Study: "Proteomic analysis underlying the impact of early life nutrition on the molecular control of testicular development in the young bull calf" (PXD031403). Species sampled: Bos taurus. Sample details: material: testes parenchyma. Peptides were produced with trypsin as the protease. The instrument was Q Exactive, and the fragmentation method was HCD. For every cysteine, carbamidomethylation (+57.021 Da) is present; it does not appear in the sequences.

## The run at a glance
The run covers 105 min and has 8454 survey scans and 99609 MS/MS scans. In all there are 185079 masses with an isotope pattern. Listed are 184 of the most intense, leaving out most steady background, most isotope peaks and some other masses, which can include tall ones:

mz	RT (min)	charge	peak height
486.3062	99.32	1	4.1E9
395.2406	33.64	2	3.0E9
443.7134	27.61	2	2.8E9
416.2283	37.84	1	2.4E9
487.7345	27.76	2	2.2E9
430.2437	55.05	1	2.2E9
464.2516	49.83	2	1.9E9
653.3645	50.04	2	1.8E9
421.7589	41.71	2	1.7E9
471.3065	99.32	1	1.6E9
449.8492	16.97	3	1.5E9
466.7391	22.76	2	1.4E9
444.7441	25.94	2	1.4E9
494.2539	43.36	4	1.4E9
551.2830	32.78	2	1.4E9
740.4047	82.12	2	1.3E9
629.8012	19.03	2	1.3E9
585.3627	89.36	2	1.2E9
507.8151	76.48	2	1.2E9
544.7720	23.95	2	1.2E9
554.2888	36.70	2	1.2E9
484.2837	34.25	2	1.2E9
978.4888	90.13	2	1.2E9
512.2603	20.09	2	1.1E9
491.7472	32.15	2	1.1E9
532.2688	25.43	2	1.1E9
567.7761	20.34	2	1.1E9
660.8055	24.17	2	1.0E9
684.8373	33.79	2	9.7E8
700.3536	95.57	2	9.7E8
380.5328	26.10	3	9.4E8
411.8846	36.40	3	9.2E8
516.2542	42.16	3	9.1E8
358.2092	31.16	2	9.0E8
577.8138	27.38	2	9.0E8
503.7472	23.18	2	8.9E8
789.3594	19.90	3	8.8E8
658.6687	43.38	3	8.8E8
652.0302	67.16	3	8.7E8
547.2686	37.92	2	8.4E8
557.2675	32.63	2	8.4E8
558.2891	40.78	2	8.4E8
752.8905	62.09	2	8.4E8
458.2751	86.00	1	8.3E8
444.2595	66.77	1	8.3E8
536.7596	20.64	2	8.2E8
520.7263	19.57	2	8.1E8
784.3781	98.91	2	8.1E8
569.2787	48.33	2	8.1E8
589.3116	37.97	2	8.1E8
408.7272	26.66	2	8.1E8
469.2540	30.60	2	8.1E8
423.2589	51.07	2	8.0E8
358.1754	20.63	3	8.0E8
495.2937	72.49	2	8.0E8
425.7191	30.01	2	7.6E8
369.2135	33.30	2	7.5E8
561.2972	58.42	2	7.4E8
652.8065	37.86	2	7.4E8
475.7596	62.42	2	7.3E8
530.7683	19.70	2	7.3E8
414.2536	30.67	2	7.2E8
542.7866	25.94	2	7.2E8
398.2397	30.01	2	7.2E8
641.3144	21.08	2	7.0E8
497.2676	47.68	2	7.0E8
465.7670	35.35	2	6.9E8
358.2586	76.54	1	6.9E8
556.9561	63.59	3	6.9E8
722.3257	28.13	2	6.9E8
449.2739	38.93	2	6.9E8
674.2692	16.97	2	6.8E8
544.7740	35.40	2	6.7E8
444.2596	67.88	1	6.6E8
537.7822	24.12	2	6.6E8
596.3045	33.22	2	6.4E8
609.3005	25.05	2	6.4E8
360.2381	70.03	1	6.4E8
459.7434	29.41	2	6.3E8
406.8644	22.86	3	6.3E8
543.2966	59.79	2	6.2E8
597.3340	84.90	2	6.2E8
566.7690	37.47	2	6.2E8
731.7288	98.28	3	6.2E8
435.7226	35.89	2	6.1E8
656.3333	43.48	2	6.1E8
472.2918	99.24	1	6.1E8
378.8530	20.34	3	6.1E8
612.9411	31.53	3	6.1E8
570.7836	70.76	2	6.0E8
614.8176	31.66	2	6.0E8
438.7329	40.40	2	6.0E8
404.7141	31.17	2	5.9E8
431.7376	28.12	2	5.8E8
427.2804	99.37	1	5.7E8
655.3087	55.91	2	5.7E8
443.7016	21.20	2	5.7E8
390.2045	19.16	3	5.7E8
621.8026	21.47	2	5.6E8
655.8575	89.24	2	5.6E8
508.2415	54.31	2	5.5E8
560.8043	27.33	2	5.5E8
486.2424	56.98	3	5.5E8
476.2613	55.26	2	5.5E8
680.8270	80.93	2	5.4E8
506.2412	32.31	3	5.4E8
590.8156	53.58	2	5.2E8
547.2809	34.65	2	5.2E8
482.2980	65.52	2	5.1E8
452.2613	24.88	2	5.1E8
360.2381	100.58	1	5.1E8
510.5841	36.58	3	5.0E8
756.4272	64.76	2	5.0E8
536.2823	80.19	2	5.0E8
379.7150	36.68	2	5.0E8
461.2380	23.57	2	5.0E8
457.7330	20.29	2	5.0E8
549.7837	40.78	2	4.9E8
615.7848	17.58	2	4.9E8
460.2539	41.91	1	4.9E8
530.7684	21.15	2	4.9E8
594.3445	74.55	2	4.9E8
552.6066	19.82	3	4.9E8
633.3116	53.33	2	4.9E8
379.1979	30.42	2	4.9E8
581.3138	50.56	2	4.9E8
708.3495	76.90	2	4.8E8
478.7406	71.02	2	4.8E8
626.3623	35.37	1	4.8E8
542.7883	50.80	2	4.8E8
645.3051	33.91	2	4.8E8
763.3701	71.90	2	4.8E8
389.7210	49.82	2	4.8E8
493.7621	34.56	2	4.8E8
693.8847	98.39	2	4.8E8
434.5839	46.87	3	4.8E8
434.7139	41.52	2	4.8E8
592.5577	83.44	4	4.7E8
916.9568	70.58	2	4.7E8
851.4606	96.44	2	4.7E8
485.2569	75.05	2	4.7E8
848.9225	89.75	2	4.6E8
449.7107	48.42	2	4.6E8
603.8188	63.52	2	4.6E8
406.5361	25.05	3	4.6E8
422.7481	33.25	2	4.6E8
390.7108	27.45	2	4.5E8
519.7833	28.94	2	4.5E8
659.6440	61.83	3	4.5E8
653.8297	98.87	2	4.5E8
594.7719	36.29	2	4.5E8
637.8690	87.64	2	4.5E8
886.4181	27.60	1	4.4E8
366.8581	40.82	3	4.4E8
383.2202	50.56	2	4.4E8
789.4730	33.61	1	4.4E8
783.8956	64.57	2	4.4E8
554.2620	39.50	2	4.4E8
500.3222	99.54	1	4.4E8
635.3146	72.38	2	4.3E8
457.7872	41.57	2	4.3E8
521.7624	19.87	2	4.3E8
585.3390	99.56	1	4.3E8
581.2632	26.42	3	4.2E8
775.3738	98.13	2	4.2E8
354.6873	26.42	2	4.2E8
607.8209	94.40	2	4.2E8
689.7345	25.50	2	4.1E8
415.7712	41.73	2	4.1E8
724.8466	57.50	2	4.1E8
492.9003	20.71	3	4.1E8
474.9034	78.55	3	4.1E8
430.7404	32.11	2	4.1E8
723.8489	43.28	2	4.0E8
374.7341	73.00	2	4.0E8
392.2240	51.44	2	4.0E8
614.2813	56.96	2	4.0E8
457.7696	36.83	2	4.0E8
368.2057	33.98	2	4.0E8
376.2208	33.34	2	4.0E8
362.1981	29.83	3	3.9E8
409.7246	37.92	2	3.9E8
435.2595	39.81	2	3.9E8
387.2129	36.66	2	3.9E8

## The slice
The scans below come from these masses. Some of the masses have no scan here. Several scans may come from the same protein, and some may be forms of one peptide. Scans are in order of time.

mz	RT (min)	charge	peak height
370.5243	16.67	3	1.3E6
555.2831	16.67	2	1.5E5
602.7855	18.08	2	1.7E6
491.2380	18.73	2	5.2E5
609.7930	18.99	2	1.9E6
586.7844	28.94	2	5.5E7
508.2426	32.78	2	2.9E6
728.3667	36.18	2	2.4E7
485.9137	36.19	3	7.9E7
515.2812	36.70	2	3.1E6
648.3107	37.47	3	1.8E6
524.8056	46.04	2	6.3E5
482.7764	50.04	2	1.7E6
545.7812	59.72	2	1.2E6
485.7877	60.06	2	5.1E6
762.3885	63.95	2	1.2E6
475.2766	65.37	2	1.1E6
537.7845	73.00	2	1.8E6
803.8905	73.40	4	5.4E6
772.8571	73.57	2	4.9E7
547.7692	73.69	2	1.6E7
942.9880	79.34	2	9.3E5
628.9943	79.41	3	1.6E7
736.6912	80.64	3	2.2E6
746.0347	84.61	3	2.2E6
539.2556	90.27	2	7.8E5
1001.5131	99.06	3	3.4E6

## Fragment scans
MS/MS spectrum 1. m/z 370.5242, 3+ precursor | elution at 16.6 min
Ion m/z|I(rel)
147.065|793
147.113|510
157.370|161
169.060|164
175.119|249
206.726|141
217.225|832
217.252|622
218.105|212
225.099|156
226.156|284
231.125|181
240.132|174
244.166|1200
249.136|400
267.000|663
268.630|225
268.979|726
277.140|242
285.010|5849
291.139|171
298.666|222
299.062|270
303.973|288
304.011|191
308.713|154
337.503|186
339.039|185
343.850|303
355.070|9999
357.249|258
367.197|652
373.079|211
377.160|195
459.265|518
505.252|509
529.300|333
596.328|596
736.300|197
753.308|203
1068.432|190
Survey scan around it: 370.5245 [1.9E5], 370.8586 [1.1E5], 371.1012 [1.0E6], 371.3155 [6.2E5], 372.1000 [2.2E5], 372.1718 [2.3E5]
Fragment assignments:
| m/z | ion |
|---|---|
| 244.166 | y2 |
| 147.113 | y1 |
| 249.136 | b2-NH3 |
| 529.300 | y5 |
| 226.156 | y2-H2O |
| 357.249 | y3 |
| 218.105 | b4-NH3++ |
| 753.308 | b7 |
| 736.300 | b7-NH3 |
| 377.160 | b7++ |
| 291.139 | b5++ |
Ranked matches:
#1 KHEGEGDLPK (0.90)
From: PWWP domain containing 3B (PWWP3B, E1BJ16)

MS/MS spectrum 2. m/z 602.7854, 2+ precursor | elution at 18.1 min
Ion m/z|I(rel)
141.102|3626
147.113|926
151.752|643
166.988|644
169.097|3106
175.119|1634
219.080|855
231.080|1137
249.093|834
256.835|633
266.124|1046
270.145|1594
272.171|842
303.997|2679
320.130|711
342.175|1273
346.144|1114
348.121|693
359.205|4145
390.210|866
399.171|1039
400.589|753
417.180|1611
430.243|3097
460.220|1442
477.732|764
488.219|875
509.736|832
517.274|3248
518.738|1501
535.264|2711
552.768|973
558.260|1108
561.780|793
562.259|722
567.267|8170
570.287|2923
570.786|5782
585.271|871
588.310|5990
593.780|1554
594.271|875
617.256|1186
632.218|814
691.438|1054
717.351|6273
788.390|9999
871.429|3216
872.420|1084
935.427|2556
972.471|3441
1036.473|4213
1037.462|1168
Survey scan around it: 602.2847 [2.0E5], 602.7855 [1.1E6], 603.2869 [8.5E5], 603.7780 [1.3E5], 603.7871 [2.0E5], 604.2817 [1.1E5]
Fragment assignments:
| m/z | ion |
|---|---|
| 788.390 | y8 |
| 567.267 | y11++ |
| 717.351 | y7 |
| 588.310 | y6 |
| 570.786 | prec-CH4SO++ |
| 1036.473 | y10 |
| 359.205 | y3 |
| 141.102 | a2 |
| 972.471 | y10-CH4SO |
| 517.274 | y5 |
| 871.429 | y9-CH4SO |
| 169.097 | b2 |
| 430.243 | y4 |
| 535.264 | y11-CH4SO++ |
| 935.427 | y9 |
| 175.119 | y1 |
| 417.180 | b4 |
| 270.145 | b3 |
| 593.780 | prec-H2O++ |
| 518.738 | y10++ |
| 460.220 | a5 |
| 342.175 | y3-NH3 |
| 617.256 | b6 |
| 346.144 | int(PTM(ox)) |
| 558.260 | y11-H2O++ |
| 399.171 | b4-H2O |
| 488.219 | b5 |
| 594.271 | prec-NH3++ |
| 219.080 | int(M(ox)A) |
| 509.736 | y10-H2O++ |
| 320.130 | int(TM(ox)A) |
| 348.121 | int(M(ox)AE) |
Ranked matches:
#1 APTM(ox)AEASAPSR (0.99)
From: MAGE domain-containing protein (LOC789863, A0A3Q1MHK1)

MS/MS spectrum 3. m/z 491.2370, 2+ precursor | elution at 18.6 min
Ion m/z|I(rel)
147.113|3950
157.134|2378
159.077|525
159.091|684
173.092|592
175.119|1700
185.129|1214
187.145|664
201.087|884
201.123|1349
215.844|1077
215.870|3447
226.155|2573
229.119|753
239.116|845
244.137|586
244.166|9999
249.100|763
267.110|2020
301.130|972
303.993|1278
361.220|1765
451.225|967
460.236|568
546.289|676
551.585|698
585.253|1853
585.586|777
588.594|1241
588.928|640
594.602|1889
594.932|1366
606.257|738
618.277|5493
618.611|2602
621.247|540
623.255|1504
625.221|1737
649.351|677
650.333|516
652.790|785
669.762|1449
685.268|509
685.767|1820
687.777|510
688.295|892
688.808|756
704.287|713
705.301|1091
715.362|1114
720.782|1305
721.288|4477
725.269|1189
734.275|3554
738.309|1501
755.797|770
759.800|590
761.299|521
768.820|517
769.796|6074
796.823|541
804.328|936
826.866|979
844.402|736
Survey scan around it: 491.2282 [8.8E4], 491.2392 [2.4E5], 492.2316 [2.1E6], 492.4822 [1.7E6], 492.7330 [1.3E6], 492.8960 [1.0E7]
Against scan 1, this peptide measures about 128.09 Da lighter. Shared peaks include scan 1's y1 and y2. Moved by the same mass: scan 1's b7 to 625.221 (b6 here).
Fragment assignments:
| m/z | ion |
|---|---|
| 244.166 | y2 |
| 147.113 | y1 |
| 226.155 | y2-H2O |
| 267.110 | b2 |
| 625.221 | b6 |
| 738.309 | b7 |
| 715.362 | y7 |
| 239.116 | a2 |
| 249.100 | b2-H2O |
| 844.402 | y8 |
Ranked matches:
#1 HEGEGDLPK (0.99)
From: PWWP domain containing 3B (PWWP3B, E1BJ16)

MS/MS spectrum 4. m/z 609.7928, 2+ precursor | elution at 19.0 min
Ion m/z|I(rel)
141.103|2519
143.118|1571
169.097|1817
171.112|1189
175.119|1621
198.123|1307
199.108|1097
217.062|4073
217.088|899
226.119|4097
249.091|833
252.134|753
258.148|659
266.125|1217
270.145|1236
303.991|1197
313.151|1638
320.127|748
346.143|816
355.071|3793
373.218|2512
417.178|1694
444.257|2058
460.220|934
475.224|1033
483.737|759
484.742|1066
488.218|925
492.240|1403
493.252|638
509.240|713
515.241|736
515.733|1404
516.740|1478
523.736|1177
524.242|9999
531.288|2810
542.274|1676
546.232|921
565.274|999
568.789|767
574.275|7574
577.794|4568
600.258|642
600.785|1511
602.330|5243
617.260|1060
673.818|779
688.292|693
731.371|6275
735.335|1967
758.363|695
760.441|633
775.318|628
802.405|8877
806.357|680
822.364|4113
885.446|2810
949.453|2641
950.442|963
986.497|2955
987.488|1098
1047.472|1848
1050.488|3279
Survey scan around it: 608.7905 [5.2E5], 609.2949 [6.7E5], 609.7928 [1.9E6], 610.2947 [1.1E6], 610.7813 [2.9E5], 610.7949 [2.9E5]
Fragment assignments:
| m/z | ion |
|---|---|
| 802.405 | y8 |
| 574.275 | y11++ |
| 731.371 | y7 |
| 602.330 | y6 |
| 577.794 | prec-CH4SO++ |
| 1050.488 | y10 |
| 986.497 | y10-CH4SO |
| 531.288 | y5 |
| 885.446 | y9-CH4SO |
| 141.103 | a2 |
| 373.218 | y3 |
| 444.257 | y4 |
| 169.097 | b2 |
| 417.178 | b4 |
| 542.274 | y11-CH4SO++ |
| 175.119 | y1 |
| 600.785 | prec-H2O++ |
| 516.740 | y10-H2O++ |
| 270.145 | b3 |
| 171.112 | int(PT-CO) |
| 199.108 | int(PT) |
| 617.260 | b6 |
| 475.224 | y9++ |
| 565.274 | y11-H2O++ |
| 460.220 | a5 |
| 488.218 | b5 |
| 249.091 | int(TM(ox)) |
| 346.143 | int(PTM(ox)) |
| 252.134 | b3-H2O |
| 320.127 | int(TM(ox)A) |
| 688.292 | b7 |
Ranked matches:
#1 APTM(ox)AEASAPTR (0.99)
From: a variant or close relative of MAGE domain-containing protein (LOC789863, A0A3Q1MHK1)

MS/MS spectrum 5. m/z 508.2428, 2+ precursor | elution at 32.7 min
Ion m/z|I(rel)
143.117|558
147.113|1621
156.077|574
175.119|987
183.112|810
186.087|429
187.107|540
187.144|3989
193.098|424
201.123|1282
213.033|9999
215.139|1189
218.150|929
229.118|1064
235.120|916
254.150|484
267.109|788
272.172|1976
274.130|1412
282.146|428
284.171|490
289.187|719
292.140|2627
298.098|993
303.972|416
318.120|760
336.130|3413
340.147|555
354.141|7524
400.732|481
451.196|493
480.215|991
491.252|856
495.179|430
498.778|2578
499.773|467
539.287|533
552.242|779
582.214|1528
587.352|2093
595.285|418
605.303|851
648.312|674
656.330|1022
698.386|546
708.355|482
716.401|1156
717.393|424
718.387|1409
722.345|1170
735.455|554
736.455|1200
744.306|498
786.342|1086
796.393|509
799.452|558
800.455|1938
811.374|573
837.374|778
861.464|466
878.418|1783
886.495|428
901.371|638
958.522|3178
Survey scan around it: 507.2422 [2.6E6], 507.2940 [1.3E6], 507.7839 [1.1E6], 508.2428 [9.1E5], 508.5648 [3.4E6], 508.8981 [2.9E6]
Fragment assignments:
| m/z | ion |
|---|---|
| 272.172 | y2 |
| 878.418 | y7 |
| 718.387 | y6 |
| 298.098 | b2 |
| 175.119 | y1 |
| 605.303 | y5 |
| 744.306 | b6 |
Ranked matches:
#1 HCIFGEPR (0.90)
From: MAGE domain-containing protein (LOC789863, A0A3Q1MHK1)

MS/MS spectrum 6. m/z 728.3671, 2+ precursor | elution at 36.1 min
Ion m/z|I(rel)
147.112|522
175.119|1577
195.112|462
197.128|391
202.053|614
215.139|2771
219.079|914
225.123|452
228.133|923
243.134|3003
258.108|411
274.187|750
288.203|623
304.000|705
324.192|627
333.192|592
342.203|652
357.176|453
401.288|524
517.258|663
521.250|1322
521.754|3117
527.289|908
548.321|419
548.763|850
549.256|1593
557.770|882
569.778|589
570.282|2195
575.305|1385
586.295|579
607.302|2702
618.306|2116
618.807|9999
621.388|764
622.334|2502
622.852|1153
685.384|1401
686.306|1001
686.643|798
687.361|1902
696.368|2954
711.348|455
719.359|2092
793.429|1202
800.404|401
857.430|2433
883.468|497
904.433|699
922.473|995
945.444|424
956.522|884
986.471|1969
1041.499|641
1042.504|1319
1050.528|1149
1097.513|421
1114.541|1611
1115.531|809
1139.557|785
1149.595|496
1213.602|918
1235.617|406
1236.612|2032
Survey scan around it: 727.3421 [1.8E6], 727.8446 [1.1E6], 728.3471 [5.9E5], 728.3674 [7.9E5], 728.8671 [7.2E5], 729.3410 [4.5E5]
Fragment assignments:
| m/z | ion |
|---|---|
| 243.134 | b2 |
| 696.368 | prec-CH4SO++ |
| 215.139 | a2 |
| 607.302 | y10++ |
| 857.430 | y7 |
| 719.359 | prec-H2O++ |
| 986.471 | y8 |
| 1114.541 | y9 |
| 549.256 | y9-NH3++ |
| 175.119 | y1 |
| 685.384 | y5 |
| 575.305 | y10-CH4SO++ |
| 793.429 | y7-CH4SO |
| 1050.528 | y9-CH4SO |
| 922.473 | y8-CH4SO |
| 1213.602 | y10 |
| 557.770 | y9++ |
| 548.763 | y9-H2O++ |
| 621.388 | y5-CH4SO |
| 342.203 | b3 |
| 324.192 | b3-H2O |
| 288.203 | y2 |
| 401.288 | y3 |
| 1149.595 | y10-CH4SO |
| 357.176 | int(VQE) |
| 225.123 | b2-H2O |
| 1097.513 | y9-NH3 |
| 548.321 | y4 |
| 800.404 | y6 |
Ranked matches:
#1 EIVQEGDHM(ox)IIR (0.99)
From: Retinol-binding protein 1 (RBP1, P02694)

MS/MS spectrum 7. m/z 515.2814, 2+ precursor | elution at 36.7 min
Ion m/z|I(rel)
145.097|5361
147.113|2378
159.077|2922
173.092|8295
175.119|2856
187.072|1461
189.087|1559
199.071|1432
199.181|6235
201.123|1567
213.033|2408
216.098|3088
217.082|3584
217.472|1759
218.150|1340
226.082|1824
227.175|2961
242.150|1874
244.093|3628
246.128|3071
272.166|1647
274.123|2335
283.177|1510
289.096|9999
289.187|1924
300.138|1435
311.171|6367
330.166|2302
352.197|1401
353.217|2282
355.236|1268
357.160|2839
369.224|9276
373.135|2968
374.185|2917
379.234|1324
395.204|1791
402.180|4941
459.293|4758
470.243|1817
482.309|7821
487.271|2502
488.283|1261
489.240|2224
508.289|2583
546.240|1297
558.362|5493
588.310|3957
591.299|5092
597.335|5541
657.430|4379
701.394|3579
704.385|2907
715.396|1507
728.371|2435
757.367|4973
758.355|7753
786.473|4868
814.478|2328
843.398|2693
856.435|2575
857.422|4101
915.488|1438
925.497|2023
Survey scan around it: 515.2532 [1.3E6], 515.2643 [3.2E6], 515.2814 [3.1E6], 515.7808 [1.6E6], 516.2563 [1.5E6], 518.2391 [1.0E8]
Fragment assignments:
| m/z | ion |
|---|---|
| 558.362 | y6 |
| 786.473 | y8 |
| 459.293 | y5 |
| 657.430 | y7 |
| 244.093 | b2 |
| 216.098 | a2 |
| 373.135 | b3 |
| 147.113 | y1 |
| 289.187 | y3 |
| 226.082 | b2-H2O |
| 201.123 | y2-NH3 |
| 218.150 | y2 |
Ranked matches:
#1 NEEVVGLAAK (0.99)
From: Heat shock 70 kDa protein 14 (HSPA14, Q2YDD0)
Likely interfering peptide: TAVCDIPPR [z=2] - b2 173.092, y1 175.119, y3 369.224, y4 482.309, y5 597.335, y6 757.367, y7 856.435

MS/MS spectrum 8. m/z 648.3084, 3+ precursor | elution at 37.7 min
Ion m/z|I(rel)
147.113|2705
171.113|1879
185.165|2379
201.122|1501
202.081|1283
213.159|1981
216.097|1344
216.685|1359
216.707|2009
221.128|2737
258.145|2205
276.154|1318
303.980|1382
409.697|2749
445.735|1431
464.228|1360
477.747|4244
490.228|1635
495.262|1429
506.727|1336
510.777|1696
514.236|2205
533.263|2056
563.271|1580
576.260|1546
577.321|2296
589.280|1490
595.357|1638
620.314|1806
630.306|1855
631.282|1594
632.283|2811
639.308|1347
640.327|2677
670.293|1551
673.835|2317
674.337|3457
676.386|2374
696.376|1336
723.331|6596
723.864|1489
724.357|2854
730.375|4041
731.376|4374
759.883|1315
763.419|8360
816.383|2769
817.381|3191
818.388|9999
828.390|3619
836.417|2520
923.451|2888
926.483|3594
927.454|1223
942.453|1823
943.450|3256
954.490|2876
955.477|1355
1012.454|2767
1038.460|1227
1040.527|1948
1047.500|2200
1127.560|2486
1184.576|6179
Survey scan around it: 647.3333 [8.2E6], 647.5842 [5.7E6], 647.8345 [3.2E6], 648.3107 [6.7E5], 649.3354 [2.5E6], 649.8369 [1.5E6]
Fragment assignments:
| m/z | ion |
|---|---|
| 818.388 | y7 |
| 1012.454 | b9 |
| 409.697 | y7++ |
| 147.113 | y1 |
| 563.271 | b10++ |
| 670.293 | b6 |
| 589.280 | y5-H2O |
| 216.097 | b2 |
| 506.727 | b9++ |
Ranked matches:
#1 SQVHAM(ox)IDNIPNETETK (0.85)
#2 something else (0.15)
From: PWWP domain containing 3B (PWWP3B, E1BJ16)
Likely interfering peptide: GSNDSIFDNEAK [z=2] - y5 576.260, y6 723.331, y7 836.417, y8 923.451

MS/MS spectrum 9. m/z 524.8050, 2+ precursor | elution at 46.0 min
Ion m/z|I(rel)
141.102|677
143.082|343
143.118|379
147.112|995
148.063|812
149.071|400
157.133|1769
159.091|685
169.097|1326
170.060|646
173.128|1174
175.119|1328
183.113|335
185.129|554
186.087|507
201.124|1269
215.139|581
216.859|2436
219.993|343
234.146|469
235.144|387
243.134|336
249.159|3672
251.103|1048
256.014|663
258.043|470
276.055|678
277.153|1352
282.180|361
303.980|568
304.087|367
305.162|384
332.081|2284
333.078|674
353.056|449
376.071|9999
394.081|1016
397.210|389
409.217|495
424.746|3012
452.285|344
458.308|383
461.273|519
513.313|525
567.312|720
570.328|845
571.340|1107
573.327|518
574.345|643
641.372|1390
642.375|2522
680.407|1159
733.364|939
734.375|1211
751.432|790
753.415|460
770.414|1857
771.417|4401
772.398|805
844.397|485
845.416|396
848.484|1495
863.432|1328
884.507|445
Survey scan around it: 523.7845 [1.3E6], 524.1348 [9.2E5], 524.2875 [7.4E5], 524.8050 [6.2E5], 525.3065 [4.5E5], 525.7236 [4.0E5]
Fragment assignments:
| m/z | ion |
|---|---|
| 424.746 | y8++ |
| 848.484 | y8 |
| 201.124 | b2 |
| 173.128 | a2 |
| 147.112 | y1 |
| 751.432 | y7 |
| 567.312 | y5 |
| 234.146 | y2 |
| 397.210 | y3 |
| 183.113 | b2-H2O |
Ranked matches:
#1 VTPAIVAYSK (0.99)
From: Heat shock 70 kDa protein 14 (HSPA14, Q2YDD0)

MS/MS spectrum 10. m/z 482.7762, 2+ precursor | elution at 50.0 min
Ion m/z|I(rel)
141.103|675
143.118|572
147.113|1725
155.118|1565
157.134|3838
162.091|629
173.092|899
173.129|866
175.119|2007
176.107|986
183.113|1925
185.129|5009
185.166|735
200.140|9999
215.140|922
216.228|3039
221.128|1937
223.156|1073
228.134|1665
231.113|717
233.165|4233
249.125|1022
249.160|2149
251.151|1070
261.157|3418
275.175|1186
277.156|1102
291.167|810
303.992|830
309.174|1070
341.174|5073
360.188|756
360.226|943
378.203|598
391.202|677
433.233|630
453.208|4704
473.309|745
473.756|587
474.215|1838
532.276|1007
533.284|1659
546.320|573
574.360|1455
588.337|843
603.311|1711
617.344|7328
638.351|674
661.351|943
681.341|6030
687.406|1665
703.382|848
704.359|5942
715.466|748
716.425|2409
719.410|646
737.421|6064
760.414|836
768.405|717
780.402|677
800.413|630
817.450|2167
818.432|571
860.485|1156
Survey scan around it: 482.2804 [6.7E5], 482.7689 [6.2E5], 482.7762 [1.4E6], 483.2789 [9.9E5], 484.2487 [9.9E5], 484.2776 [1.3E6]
Fragment assignments:
| m/z | ion |
|---|---|
| 200.140 | a2 |
| 737.421 | y6 |
| 261.157 | y2 |
| 147.113 | y1 |
| 228.134 | b2 |
| 574.360 | y5 |
| 360.226 | y3 |
| 473.309 | y4 |
| 391.202 | b3 |
| 719.410 | y6-H2O |
| 378.203 | int(IYT) |
Ranked matches:
#1 NIYTLVNK (0.99)
From: a variant or close relative of MAGE domain-containing protein (LOC789863, A0A3Q1MHK1)

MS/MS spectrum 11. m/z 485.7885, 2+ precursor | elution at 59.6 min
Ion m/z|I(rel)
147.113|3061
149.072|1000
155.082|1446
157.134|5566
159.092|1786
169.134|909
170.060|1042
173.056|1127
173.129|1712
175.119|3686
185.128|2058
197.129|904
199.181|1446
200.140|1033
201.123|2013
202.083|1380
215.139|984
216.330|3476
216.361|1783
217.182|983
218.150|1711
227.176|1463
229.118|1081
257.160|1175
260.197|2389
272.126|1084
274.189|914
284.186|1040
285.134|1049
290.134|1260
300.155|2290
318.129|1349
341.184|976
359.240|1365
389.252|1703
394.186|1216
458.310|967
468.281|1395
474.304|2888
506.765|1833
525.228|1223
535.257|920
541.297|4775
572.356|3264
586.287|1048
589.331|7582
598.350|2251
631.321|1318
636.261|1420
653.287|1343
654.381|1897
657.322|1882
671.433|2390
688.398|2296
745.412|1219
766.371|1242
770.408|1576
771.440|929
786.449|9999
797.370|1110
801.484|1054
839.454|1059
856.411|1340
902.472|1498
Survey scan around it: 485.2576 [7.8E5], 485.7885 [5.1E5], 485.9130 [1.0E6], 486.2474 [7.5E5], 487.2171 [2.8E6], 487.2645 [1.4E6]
Fragment assignments:
| m/z | ion |
|---|---|
| 786.449 | y7 |
| 157.134 | a2 |
| 175.119 | y1 |
| 572.356 | y5 |
| 300.155 | b3 |
| 185.128 | b2 |
| 359.240 | y3 |
| 458.310 | y4 |
Ranked matches:
#1 ALDVNVALR (0.99)
From: Retinol-binding protein 1 (RBP1, P02694)
Likely interfering peptide: QHQMQLVDSIVR [z=3] - y2 274.189, b3 394.186, y4 474.304, b4 525.228, y5 589.331, b5 653.287, y6 688.398, b6 766.371, y7 801.484

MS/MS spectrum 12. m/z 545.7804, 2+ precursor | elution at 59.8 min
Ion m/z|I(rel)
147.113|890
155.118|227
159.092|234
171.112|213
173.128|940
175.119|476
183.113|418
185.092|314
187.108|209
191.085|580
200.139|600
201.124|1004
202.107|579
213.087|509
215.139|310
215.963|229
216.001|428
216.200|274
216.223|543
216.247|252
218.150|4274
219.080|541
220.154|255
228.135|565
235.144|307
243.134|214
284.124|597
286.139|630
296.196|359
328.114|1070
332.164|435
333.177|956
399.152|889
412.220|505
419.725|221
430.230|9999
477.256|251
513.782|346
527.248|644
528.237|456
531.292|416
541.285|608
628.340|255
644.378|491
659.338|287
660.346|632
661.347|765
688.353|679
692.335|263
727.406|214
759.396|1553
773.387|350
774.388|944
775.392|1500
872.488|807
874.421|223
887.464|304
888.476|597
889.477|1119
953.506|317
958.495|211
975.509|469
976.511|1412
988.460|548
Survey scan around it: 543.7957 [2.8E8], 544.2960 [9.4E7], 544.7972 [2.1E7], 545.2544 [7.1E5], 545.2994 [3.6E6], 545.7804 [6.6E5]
Fragment assignments:
| m/z | ion |
|---|---|
| 759.396 | y6 |
| 872.488 | y7 |
| 191.085 | a2 |
| 219.080 | b2 |
| 644.378 | y5 |
| 175.119 | y1 |
| 332.164 | b3 |
| 531.292 | y4 |
| 513.782 | prec-CH4SO++ |
Ranked matches:
#1 M(ox)ALDILNER (0.90)
From: PWWP domain containing 3B (PWWP3B, E1BJ16)
Likely interfering peptide: LGDVYVNDAFGTAHR [z=3] - b2 171.112, b3 286.139, y5 541.285, y6 688.353, y8 874.421, y9 988.460

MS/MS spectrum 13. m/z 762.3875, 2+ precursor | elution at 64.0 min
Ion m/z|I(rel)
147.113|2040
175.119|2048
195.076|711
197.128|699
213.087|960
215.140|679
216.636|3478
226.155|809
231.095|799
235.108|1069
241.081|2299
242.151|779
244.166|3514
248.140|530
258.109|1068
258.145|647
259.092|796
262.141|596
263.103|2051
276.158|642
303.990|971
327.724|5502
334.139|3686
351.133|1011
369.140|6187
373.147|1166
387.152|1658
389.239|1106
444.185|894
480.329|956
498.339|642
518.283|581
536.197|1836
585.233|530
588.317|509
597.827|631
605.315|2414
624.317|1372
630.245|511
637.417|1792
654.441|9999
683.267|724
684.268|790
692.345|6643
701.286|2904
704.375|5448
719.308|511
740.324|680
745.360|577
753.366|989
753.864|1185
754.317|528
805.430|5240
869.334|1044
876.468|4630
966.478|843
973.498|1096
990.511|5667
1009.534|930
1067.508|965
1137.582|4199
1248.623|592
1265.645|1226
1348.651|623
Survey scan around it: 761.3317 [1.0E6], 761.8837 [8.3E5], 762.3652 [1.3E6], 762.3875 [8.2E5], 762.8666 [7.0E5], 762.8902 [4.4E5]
Fragment assignments:
| m/z | ion |
|---|---|
| 654.441 | y5 |
| 704.375 | y12++ |
| 334.139 | b3 |
| 263.103 | b2 |
| 175.119 | y1 |
| 637.417 | y5-NH3 |
| 753.864 | prec-NH3++ isotope |
| 235.108 | a2 |
| 258.109 | int(GEA) |
| 869.334 | b8 |
| 753.366 | prec-NH3++ |
| 480.329 | int(PLIR) |
| 1009.534 | y9-NH3 |
| 684.268 | b6 isotope |
| 683.267 | b6 |
| 1348.651 | b12 |
Ranked matches:
#1 DFAYGEADPLIRR picked at isotope +1 (0.99)
From: Tubulin tyrosine ligase like 12 (TTLL12, Q08E58)

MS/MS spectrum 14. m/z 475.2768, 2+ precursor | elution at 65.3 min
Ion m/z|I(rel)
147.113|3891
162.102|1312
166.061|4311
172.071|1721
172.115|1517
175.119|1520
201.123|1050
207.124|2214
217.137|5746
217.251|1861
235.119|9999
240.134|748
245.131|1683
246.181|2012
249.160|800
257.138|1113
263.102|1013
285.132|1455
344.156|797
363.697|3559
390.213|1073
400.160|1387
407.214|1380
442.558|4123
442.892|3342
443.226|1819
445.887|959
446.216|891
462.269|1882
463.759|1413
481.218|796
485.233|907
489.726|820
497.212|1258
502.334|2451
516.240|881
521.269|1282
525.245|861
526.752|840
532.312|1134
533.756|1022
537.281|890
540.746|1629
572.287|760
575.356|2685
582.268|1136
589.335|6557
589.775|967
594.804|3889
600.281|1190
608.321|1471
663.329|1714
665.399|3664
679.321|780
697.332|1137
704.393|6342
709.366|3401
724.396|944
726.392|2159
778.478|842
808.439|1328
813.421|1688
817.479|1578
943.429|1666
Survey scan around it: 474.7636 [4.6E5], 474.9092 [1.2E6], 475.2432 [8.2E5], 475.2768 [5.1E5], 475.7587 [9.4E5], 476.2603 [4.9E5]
Fragment assignments:
| m/z | ion |
|---|---|
| 665.399 | y5 |
| 502.334 | y4 |
| 172.071 | b2 |
| 175.119 | y1 |
| 778.478 | y6 |
Ranked matches:
#1 GNIYTLIR (0.90)
From: MAGE domain-containing protein (LOC789863, A0A3Q1MHK1)
Likely interfering peptide: AAVTAFWGK [z=2] - y1 147.113, y3 390.213, y4 537.281, y5 608.321, y6 709.366, y7 808.439

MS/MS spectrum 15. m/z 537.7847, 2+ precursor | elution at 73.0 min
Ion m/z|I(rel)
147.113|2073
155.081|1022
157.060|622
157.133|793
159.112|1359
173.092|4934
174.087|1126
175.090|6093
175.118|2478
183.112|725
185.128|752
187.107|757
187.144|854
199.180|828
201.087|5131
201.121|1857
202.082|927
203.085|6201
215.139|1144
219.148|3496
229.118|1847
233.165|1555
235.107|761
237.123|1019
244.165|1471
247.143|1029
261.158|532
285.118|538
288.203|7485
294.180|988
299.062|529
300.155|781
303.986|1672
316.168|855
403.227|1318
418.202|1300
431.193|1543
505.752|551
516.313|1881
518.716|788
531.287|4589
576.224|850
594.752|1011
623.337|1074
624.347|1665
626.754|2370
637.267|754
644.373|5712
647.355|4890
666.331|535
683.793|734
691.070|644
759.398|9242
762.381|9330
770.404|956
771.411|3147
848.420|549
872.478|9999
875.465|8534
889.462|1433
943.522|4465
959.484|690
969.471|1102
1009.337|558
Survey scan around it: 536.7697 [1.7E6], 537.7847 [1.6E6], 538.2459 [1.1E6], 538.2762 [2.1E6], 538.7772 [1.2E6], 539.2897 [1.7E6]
Against scan 12, this peptide measures about 15.99 Da lighter. Recurring here: that scan's y1, y4, y5, y6 and y7. Shifted by that mass: that scan's b2 to 203.085, b3 to 316.168.
Fragment assignments:
| m/z | ion |
|---|---|
| 872.478 | y7 |
| 759.398 | y6 |
| 203.085 | b2 |
| 175.090 | a2 |
| 644.373 | y5 |
| 531.287 | y4 |
| 943.522 | y8 |
| 771.411 | b7 |
| 175.118 | y1 |
| 431.193 | b4 |
| 418.202 | y3 |
| 316.168 | b3 |
| 300.155 | int(ALD) |
Ranked matches:
#1 MALDILNER (0.99)
From: PWWP domain containing 3B (PWWP3B, E1BJ16)
Likely interfering peptide: AEIDMLDIR [z=2] - b2 201.087, y2 288.203, y3 403.227, y4 516.313, y5 647.355, y6 762.381, y7 875.465

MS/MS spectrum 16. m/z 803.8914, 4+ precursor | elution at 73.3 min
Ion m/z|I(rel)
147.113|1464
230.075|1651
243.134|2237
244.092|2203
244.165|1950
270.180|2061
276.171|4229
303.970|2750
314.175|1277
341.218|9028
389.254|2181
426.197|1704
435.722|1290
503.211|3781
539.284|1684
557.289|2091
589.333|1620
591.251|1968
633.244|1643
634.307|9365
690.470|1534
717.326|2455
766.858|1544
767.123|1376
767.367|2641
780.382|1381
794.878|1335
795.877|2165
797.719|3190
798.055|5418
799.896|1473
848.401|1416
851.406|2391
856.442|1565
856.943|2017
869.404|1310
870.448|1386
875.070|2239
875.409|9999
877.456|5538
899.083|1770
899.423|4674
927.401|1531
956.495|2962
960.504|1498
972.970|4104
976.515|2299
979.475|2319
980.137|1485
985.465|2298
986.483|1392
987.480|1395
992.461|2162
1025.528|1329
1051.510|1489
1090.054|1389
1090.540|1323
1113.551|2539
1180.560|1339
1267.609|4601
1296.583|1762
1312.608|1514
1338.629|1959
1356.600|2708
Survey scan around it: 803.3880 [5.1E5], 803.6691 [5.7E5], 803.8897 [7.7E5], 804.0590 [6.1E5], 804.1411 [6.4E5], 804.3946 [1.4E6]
Fragment assignments: no assignments
Ranked matches: unknown

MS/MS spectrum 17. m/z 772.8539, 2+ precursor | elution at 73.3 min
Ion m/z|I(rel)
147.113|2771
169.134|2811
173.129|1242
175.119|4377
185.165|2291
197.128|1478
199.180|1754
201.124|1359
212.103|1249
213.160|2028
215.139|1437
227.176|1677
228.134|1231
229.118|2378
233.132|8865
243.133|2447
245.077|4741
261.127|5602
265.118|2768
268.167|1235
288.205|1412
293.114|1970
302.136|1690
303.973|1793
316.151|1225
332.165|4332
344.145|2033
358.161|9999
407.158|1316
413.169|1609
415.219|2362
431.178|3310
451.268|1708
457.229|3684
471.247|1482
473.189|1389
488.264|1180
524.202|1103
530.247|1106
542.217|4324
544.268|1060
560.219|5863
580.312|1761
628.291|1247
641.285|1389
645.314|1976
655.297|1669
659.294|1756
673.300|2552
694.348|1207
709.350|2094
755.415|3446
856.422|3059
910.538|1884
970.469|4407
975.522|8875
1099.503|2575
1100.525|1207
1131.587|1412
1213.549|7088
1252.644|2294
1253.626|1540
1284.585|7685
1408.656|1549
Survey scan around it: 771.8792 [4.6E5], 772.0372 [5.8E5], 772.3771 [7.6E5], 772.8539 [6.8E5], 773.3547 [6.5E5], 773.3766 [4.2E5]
Fragment assignments:
| m/z | ion |
|---|---|
| 233.132 | a2 |
| 1284.585 | y10 |
| 1213.549 | y9 |
| 261.127 | b2 |
| 970.469 | y7 |
| 175.119 | y1 |
| 332.165 | b3 |
| 856.422 | y6 |
| 1099.503 | y8 |
| 709.350 | y5 |
| 580.312 | y4 |
| 451.268 | y3 |
| 197.128 | b2-CH4SO |
| 288.205 | y2 |
| 268.167 | b3-CH4SO |
Ranked matches:
#1 M(ox)LANENFEEYLR (0.99)
From: Retinol-binding protein 1 (RBP1, P02694)

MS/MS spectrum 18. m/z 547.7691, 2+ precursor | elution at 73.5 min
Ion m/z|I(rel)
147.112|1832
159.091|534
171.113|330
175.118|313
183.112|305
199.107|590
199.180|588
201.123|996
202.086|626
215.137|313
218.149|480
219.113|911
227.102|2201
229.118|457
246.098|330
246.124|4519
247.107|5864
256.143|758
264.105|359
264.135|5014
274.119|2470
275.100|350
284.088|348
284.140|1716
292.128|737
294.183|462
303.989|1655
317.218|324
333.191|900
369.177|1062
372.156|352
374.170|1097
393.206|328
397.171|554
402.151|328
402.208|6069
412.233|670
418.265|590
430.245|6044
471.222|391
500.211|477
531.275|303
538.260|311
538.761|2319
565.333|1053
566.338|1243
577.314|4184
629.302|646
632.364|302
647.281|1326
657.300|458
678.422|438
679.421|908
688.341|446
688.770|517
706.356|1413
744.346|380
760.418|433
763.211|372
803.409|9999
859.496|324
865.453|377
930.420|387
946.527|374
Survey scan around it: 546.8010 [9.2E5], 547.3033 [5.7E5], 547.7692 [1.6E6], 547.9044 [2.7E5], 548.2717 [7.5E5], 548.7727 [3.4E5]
Fragment assignments:
| m/z | ion |
|---|---|
| 803.409 | y6 |
| 402.208 | y6++ |
| 430.245 | y3 |
| 264.135 | a2 |
| 577.314 | y4 |
| 274.119 | b2-H2O |
| 538.761 | prec-H2O++ |
| 227.102 | int(PE) |
| 147.112 | y1 |
| 284.140 | int(PW) |
| 706.356 | y5 |
| 647.281 | b5-H2O |
| 374.170 | int(PEF) |
| 333.191 | y2 |
| 256.143 | int(PW-CO) |
| 292.128 | b2 |
| 412.233 | y3-H2O |
| 199.107 | int(PE-CO) |
| 159.091 | imm. W |
| 500.211 | b4-H2O |
| 657.300 | int(PEFPW) |
| 688.341 | y5-H2O |
| 471.222 | int(PEFP) |
| 930.420 | b7-H2O |
| 372.156 | b3-NH3 |
| 275.100 | b2-NH3 |
| 393.206 | y6-H2O++ |
Ranked matches:
#1 QYPEFPWK (0.99)
From: Tubulin tyrosine ligase like 12 (TTLL12, Q08E58)

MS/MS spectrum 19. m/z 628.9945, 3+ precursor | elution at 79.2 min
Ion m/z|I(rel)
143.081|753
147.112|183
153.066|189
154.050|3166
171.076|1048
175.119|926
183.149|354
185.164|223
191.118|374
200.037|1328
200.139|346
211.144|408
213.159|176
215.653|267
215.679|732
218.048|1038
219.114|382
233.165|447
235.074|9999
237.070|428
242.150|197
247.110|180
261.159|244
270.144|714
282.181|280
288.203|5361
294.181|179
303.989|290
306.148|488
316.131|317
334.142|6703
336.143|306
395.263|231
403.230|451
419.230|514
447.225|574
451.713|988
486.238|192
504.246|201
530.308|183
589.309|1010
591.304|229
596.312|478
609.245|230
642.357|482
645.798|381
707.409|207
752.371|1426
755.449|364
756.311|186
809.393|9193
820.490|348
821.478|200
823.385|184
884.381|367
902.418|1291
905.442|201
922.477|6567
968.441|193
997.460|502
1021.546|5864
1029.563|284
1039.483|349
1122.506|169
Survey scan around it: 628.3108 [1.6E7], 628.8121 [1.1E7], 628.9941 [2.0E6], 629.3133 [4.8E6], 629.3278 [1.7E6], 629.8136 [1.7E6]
Fragment assignments:
| m/z | ion |
|---|---|
| 902.418 | y7 |
| 451.713 | y7++ |
| 211.144 | b2 |
| 645.798 | y11++ |
| 183.149 | a2 |
| 820.490 | b9 |
| 395.263 | b4 |
| 530.308 | y4 |
| 147.112 | y1 |
| 294.181 | y2 |
| 1122.506 | y9 |
Ranked matches:
#1 LPLAISPAGYPCDHVFK (0.90)
From: Tubulin tyrosine ligase like 12 (TTLL12, Q08E58)
Likely interfering peptide: SM(ox)VLGYWDIR [z=2] - y1 175.119, b2 235.074, y2 288.203, b3 334.142, y3 403.230, b4 447.225, b5 504.246, y4 589.309, y5 752.371, y6 809.393, y7 922.477, y8 1021.546

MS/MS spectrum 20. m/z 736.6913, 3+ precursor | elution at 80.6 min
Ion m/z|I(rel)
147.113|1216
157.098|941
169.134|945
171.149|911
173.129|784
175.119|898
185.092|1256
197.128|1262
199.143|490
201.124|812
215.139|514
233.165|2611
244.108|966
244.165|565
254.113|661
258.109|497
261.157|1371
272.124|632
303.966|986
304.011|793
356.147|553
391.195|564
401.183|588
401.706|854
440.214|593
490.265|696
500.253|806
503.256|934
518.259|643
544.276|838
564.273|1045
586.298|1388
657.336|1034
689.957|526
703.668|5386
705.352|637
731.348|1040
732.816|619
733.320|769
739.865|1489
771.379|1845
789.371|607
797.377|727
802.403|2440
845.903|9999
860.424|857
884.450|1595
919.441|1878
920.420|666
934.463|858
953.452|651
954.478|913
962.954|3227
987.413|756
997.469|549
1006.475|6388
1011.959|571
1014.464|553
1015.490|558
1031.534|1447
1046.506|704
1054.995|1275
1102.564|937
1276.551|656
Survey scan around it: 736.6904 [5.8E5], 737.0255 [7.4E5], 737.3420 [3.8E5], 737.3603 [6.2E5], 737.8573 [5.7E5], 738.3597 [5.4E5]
Fragment assignments:
| m/z | ion |
|---|---|
| 845.903 | y14++ |
| 703.668 | y18+++ |
| 962.954 | y16++ |
| 919.441 | y15++ |
| 739.865 | y12++ |
| 1054.995 | y18++ |
| 197.128 | b2 |
| 185.092 | int(PS) |
| 731.348 | y12-NH3++ |
| 169.134 | a2 |
| 157.098 | int(PS-CO) |
| 503.256 | y4 |
| 175.119 | y1 |
| 544.276 | y9++ |
| 500.253 | b5-H2O |
| 797.377 | y13++ |
| 490.265 | a5 |
| 254.113 | int(PSS-H2O) |
| 518.259 | b5 |
| 272.124 | int(PSS) |
| 997.469 | y17-H2O++ |
Ranked matches:
#1 VPSSFPDLYDEALRDQAER (0.99)
From: a variant or close relative of MAGE domain-containing protein (LOC789863, A0A3Q1MHK1)

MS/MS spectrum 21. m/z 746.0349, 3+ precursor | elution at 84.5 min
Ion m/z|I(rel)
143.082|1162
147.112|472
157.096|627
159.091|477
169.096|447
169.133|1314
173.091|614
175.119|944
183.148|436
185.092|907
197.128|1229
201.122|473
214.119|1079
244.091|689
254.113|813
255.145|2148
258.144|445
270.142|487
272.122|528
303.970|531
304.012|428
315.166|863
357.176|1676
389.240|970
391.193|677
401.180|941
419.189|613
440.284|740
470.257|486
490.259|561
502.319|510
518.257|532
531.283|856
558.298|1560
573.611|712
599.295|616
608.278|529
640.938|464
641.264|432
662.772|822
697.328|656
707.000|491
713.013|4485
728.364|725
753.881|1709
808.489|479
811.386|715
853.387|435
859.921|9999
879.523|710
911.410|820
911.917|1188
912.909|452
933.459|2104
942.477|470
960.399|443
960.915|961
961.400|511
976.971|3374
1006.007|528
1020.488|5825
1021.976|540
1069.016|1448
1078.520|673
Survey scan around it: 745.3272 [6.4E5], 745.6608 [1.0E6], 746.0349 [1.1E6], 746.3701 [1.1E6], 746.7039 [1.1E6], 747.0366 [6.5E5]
Fragment assignments:
| m/z | ion |
|---|---|
| 859.921 | y14++ |
| 1020.488 | y17++ |
| 713.013 | y18+++ |
| 976.971 | y16++ |
| 933.459 | y15++ |
| 753.881 | y12++ |
| 357.176 | int(QVE) |
| 558.298 | y9++ |
| 1069.016 | y18++ |
| 169.133 | a2 |
| 197.128 | b2 |
| 175.119 | y1 |
| 185.092 | int(PS) |
| 531.283 | y4 |
| 254.113 | int(PSS-H2O) |
| 811.386 | y13++ |
| 244.091 | int(DQ) |
| 697.328 | y11++ |
| 157.096 | int(PS-CO) |
| 419.189 | int(PSSF) |
| 518.257 | b5 |
| 272.122 | int(PSS) |
Ranked matches:
#1 VPSSFPDLYDEALRDQVER (0.99)
From: MAGE domain-containing protein (LOC789863, A0A3Q1MHK1)

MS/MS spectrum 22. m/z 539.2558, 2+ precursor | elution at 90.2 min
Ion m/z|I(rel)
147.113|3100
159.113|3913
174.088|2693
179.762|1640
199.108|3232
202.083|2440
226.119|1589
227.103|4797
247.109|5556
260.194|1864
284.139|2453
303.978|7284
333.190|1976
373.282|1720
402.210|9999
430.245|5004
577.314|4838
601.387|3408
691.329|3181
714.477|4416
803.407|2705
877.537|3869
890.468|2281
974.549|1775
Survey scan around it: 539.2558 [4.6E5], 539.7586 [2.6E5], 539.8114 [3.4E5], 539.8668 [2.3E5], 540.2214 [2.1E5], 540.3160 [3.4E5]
Compared with scan 18, the neutral mass is about 17.03 Da lighter. The peaks in common include scan 18's y1, y2, y3, y4, y6 and y6++.
Fragment assignments:
| m/z | ion |
|---|---|
| 402.210 | y6++ |
| 247.109 | a2 |
| 430.245 | y3 |
| 577.314 | y4 |
| 147.113 | y1 |
| 803.407 | y6 |
| 333.190 | y2 |
Ranked matches:
#1 (pyro)-QYPEFPWK (0.99)
From: Tubulin tyrosine ligase like 12 (TTLL12, Q08E58)

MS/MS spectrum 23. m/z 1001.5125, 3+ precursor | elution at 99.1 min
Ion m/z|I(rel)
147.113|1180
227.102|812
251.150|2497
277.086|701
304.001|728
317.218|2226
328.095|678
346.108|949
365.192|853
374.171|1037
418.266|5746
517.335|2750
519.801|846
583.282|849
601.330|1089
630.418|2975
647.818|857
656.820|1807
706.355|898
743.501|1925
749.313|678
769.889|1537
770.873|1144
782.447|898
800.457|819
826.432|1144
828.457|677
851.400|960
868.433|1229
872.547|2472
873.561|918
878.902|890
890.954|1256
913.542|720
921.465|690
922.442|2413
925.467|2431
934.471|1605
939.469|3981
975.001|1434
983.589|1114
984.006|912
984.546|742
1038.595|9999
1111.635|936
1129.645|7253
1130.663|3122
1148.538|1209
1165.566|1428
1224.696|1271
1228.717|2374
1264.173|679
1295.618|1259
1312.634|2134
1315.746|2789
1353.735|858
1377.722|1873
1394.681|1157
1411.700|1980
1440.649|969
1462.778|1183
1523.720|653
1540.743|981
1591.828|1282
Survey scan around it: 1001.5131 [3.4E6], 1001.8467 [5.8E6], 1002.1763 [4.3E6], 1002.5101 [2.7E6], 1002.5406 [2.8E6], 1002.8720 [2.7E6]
Fragment assignments:
| m/z | ion |
|---|---|
| 1129.645 | y10 |
| 418.266 | y4 |
| 939.469 | b9 |
| 630.418 | y6 |
| 1315.746 | y12 |
| 517.335 | y5 |
| 251.150 | int(IH) |
| 872.547 | y8 |
| 922.442 | b9-NH3 |
| 1228.717 | y11 |
| 317.218 | y3 |
| 1312.634 | b12 |
| 1411.700 | b13 |
| 743.501 | y7 |
| 656.820 | b12++ |
| 975.001 | y17-H2O++ |
| 1165.566 | b11 |
| 1591.828 | y14 |
| 868.433 | b8 |
| 1148.538 | b11-NH3 |
| 1462.778 | y13 |
| 147.113 | y1 |
| 1394.681 | b13-NH3 |
| 770.873 | b14++ |
| 374.171 | int(PEF) |
| 1540.743 | b14 |
| 851.400 | b8-NH3 |
| 1111.635 | y10-H2O |
| 984.006 | y17++ |
| 706.355 | b13++ |
| 878.902 | b16-H2O++ |
| 647.818 | b12-H2O++ |
| 583.282 | b11++ |
| 227.102 | int(PE) |
| 277.086 | int(EM(ox)) |
| 921.465 | b9-H2O |
| 749.313 | int(PEFVEM(ox)) |
| 1523.720 | b14-NH3 |
Ranked matches:
#1 QFAAIHAEAPEFVEM(ox)SVEQEILVTGIK (0.99)
From: ATP synthase F(1) complex catalytic subunit beta, mitochondrial (ATP5F1B, P00829)

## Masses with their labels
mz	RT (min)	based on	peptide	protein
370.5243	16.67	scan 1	KHEGEGDLPK	PWWP3B
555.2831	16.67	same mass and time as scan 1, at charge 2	KHEGEGDLPK	PWWP3B
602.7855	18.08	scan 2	APTM(ox)AEASAPSR	MAGE domain-containing protein (A0A3Q1MHK1)
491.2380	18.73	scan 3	HEGEGDLPK	PWWP3B
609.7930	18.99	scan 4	APTM(ox)AEASAPTR	a variant or close relative of MAGE domain-containing protein (A0A3Q1MHK1)
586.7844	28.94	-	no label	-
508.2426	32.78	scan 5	HCIFGEPR	MAGE domain-containing protein (A0A3Q1MHK1)
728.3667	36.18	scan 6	EIVQEGDHM(ox)IIR	RBP1
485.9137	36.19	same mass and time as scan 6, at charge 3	EIVQEGDHM(ox)IIR	RBP1
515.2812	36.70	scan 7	NEEVVGLAAK	HSPA14
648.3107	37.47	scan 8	SQVHAM(ox)IDNIPNETETK	PWWP3B
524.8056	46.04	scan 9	VTPAIVAYSK	HSPA14
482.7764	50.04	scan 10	NIYTLVNK	a variant or close relative of MAGE domain-containing protein (A0A3Q1MHK1)
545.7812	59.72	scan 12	M(ox)ALDILNER	PWWP3B
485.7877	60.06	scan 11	ALDVNVALR	RBP1
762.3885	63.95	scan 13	DFAYGEADPLIRR picked at isotope +1	TTLL12
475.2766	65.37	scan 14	GNIYTLIR	MAGE domain-containing protein (A0A3Q1MHK1)
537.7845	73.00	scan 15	MALDILNER	PWWP3B
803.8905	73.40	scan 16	no label	-
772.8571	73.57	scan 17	M(ox)LANENFEEYLR	RBP1
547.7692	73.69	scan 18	QYPEFPWK	TTLL12
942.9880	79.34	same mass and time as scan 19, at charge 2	LPLAISPAGYPCDHVFK	TTLL12
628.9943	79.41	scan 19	LPLAISPAGYPCDHVFK	TTLL12
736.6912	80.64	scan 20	VPSSFPDLYDEALRDQAER	a variant or close relative of MAGE domain-containing protein (A0A3Q1MHK1)
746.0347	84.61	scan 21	VPSSFPDLYDEALRDQVER	MAGE domain-containing protein (A0A3Q1MHK1)
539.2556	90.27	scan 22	(pyro)-QYPEFPWK	TTLL12
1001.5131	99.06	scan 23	QFAAIHAEAPEFVEM(ox)SVEQEILVTGIK	ATP5F1B

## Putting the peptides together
- Scans 1, 3, 8, 12 and 15: 4 peptides of PWWP domain containing 3B (PWWP3B, E1BJ16). These scans cover residues 92-100, 136-145 and 171-187 of its 694 residues.
- Scans 2, 4, 5, 10, 14, 20 and 21: 7 peptides of MAGE domain-containing protein (LOC789863, A0A3Q1MHK1) or of its close relatives.
- Scans 6, 11 and 17: 3 peptides of Retinol-binding protein 1 (RBP1, P02694). These scans cover residues 11-31 and 42-53 of its 135 residues.
- Scans 7 and 9: 2 peptides of Heat shock 70 kDa protein 14 (HSPA14, Q2YDD0). These scans cover residues 34-53 of its 509 residues.
- Scans 13, 18, 19 and 22: 3 peptides of Tubulin tyrosine ligase like 12 (TTLL12, Q08E58). These scans cover residues 252-264, 301-317 and 549-556 of its 655 residues.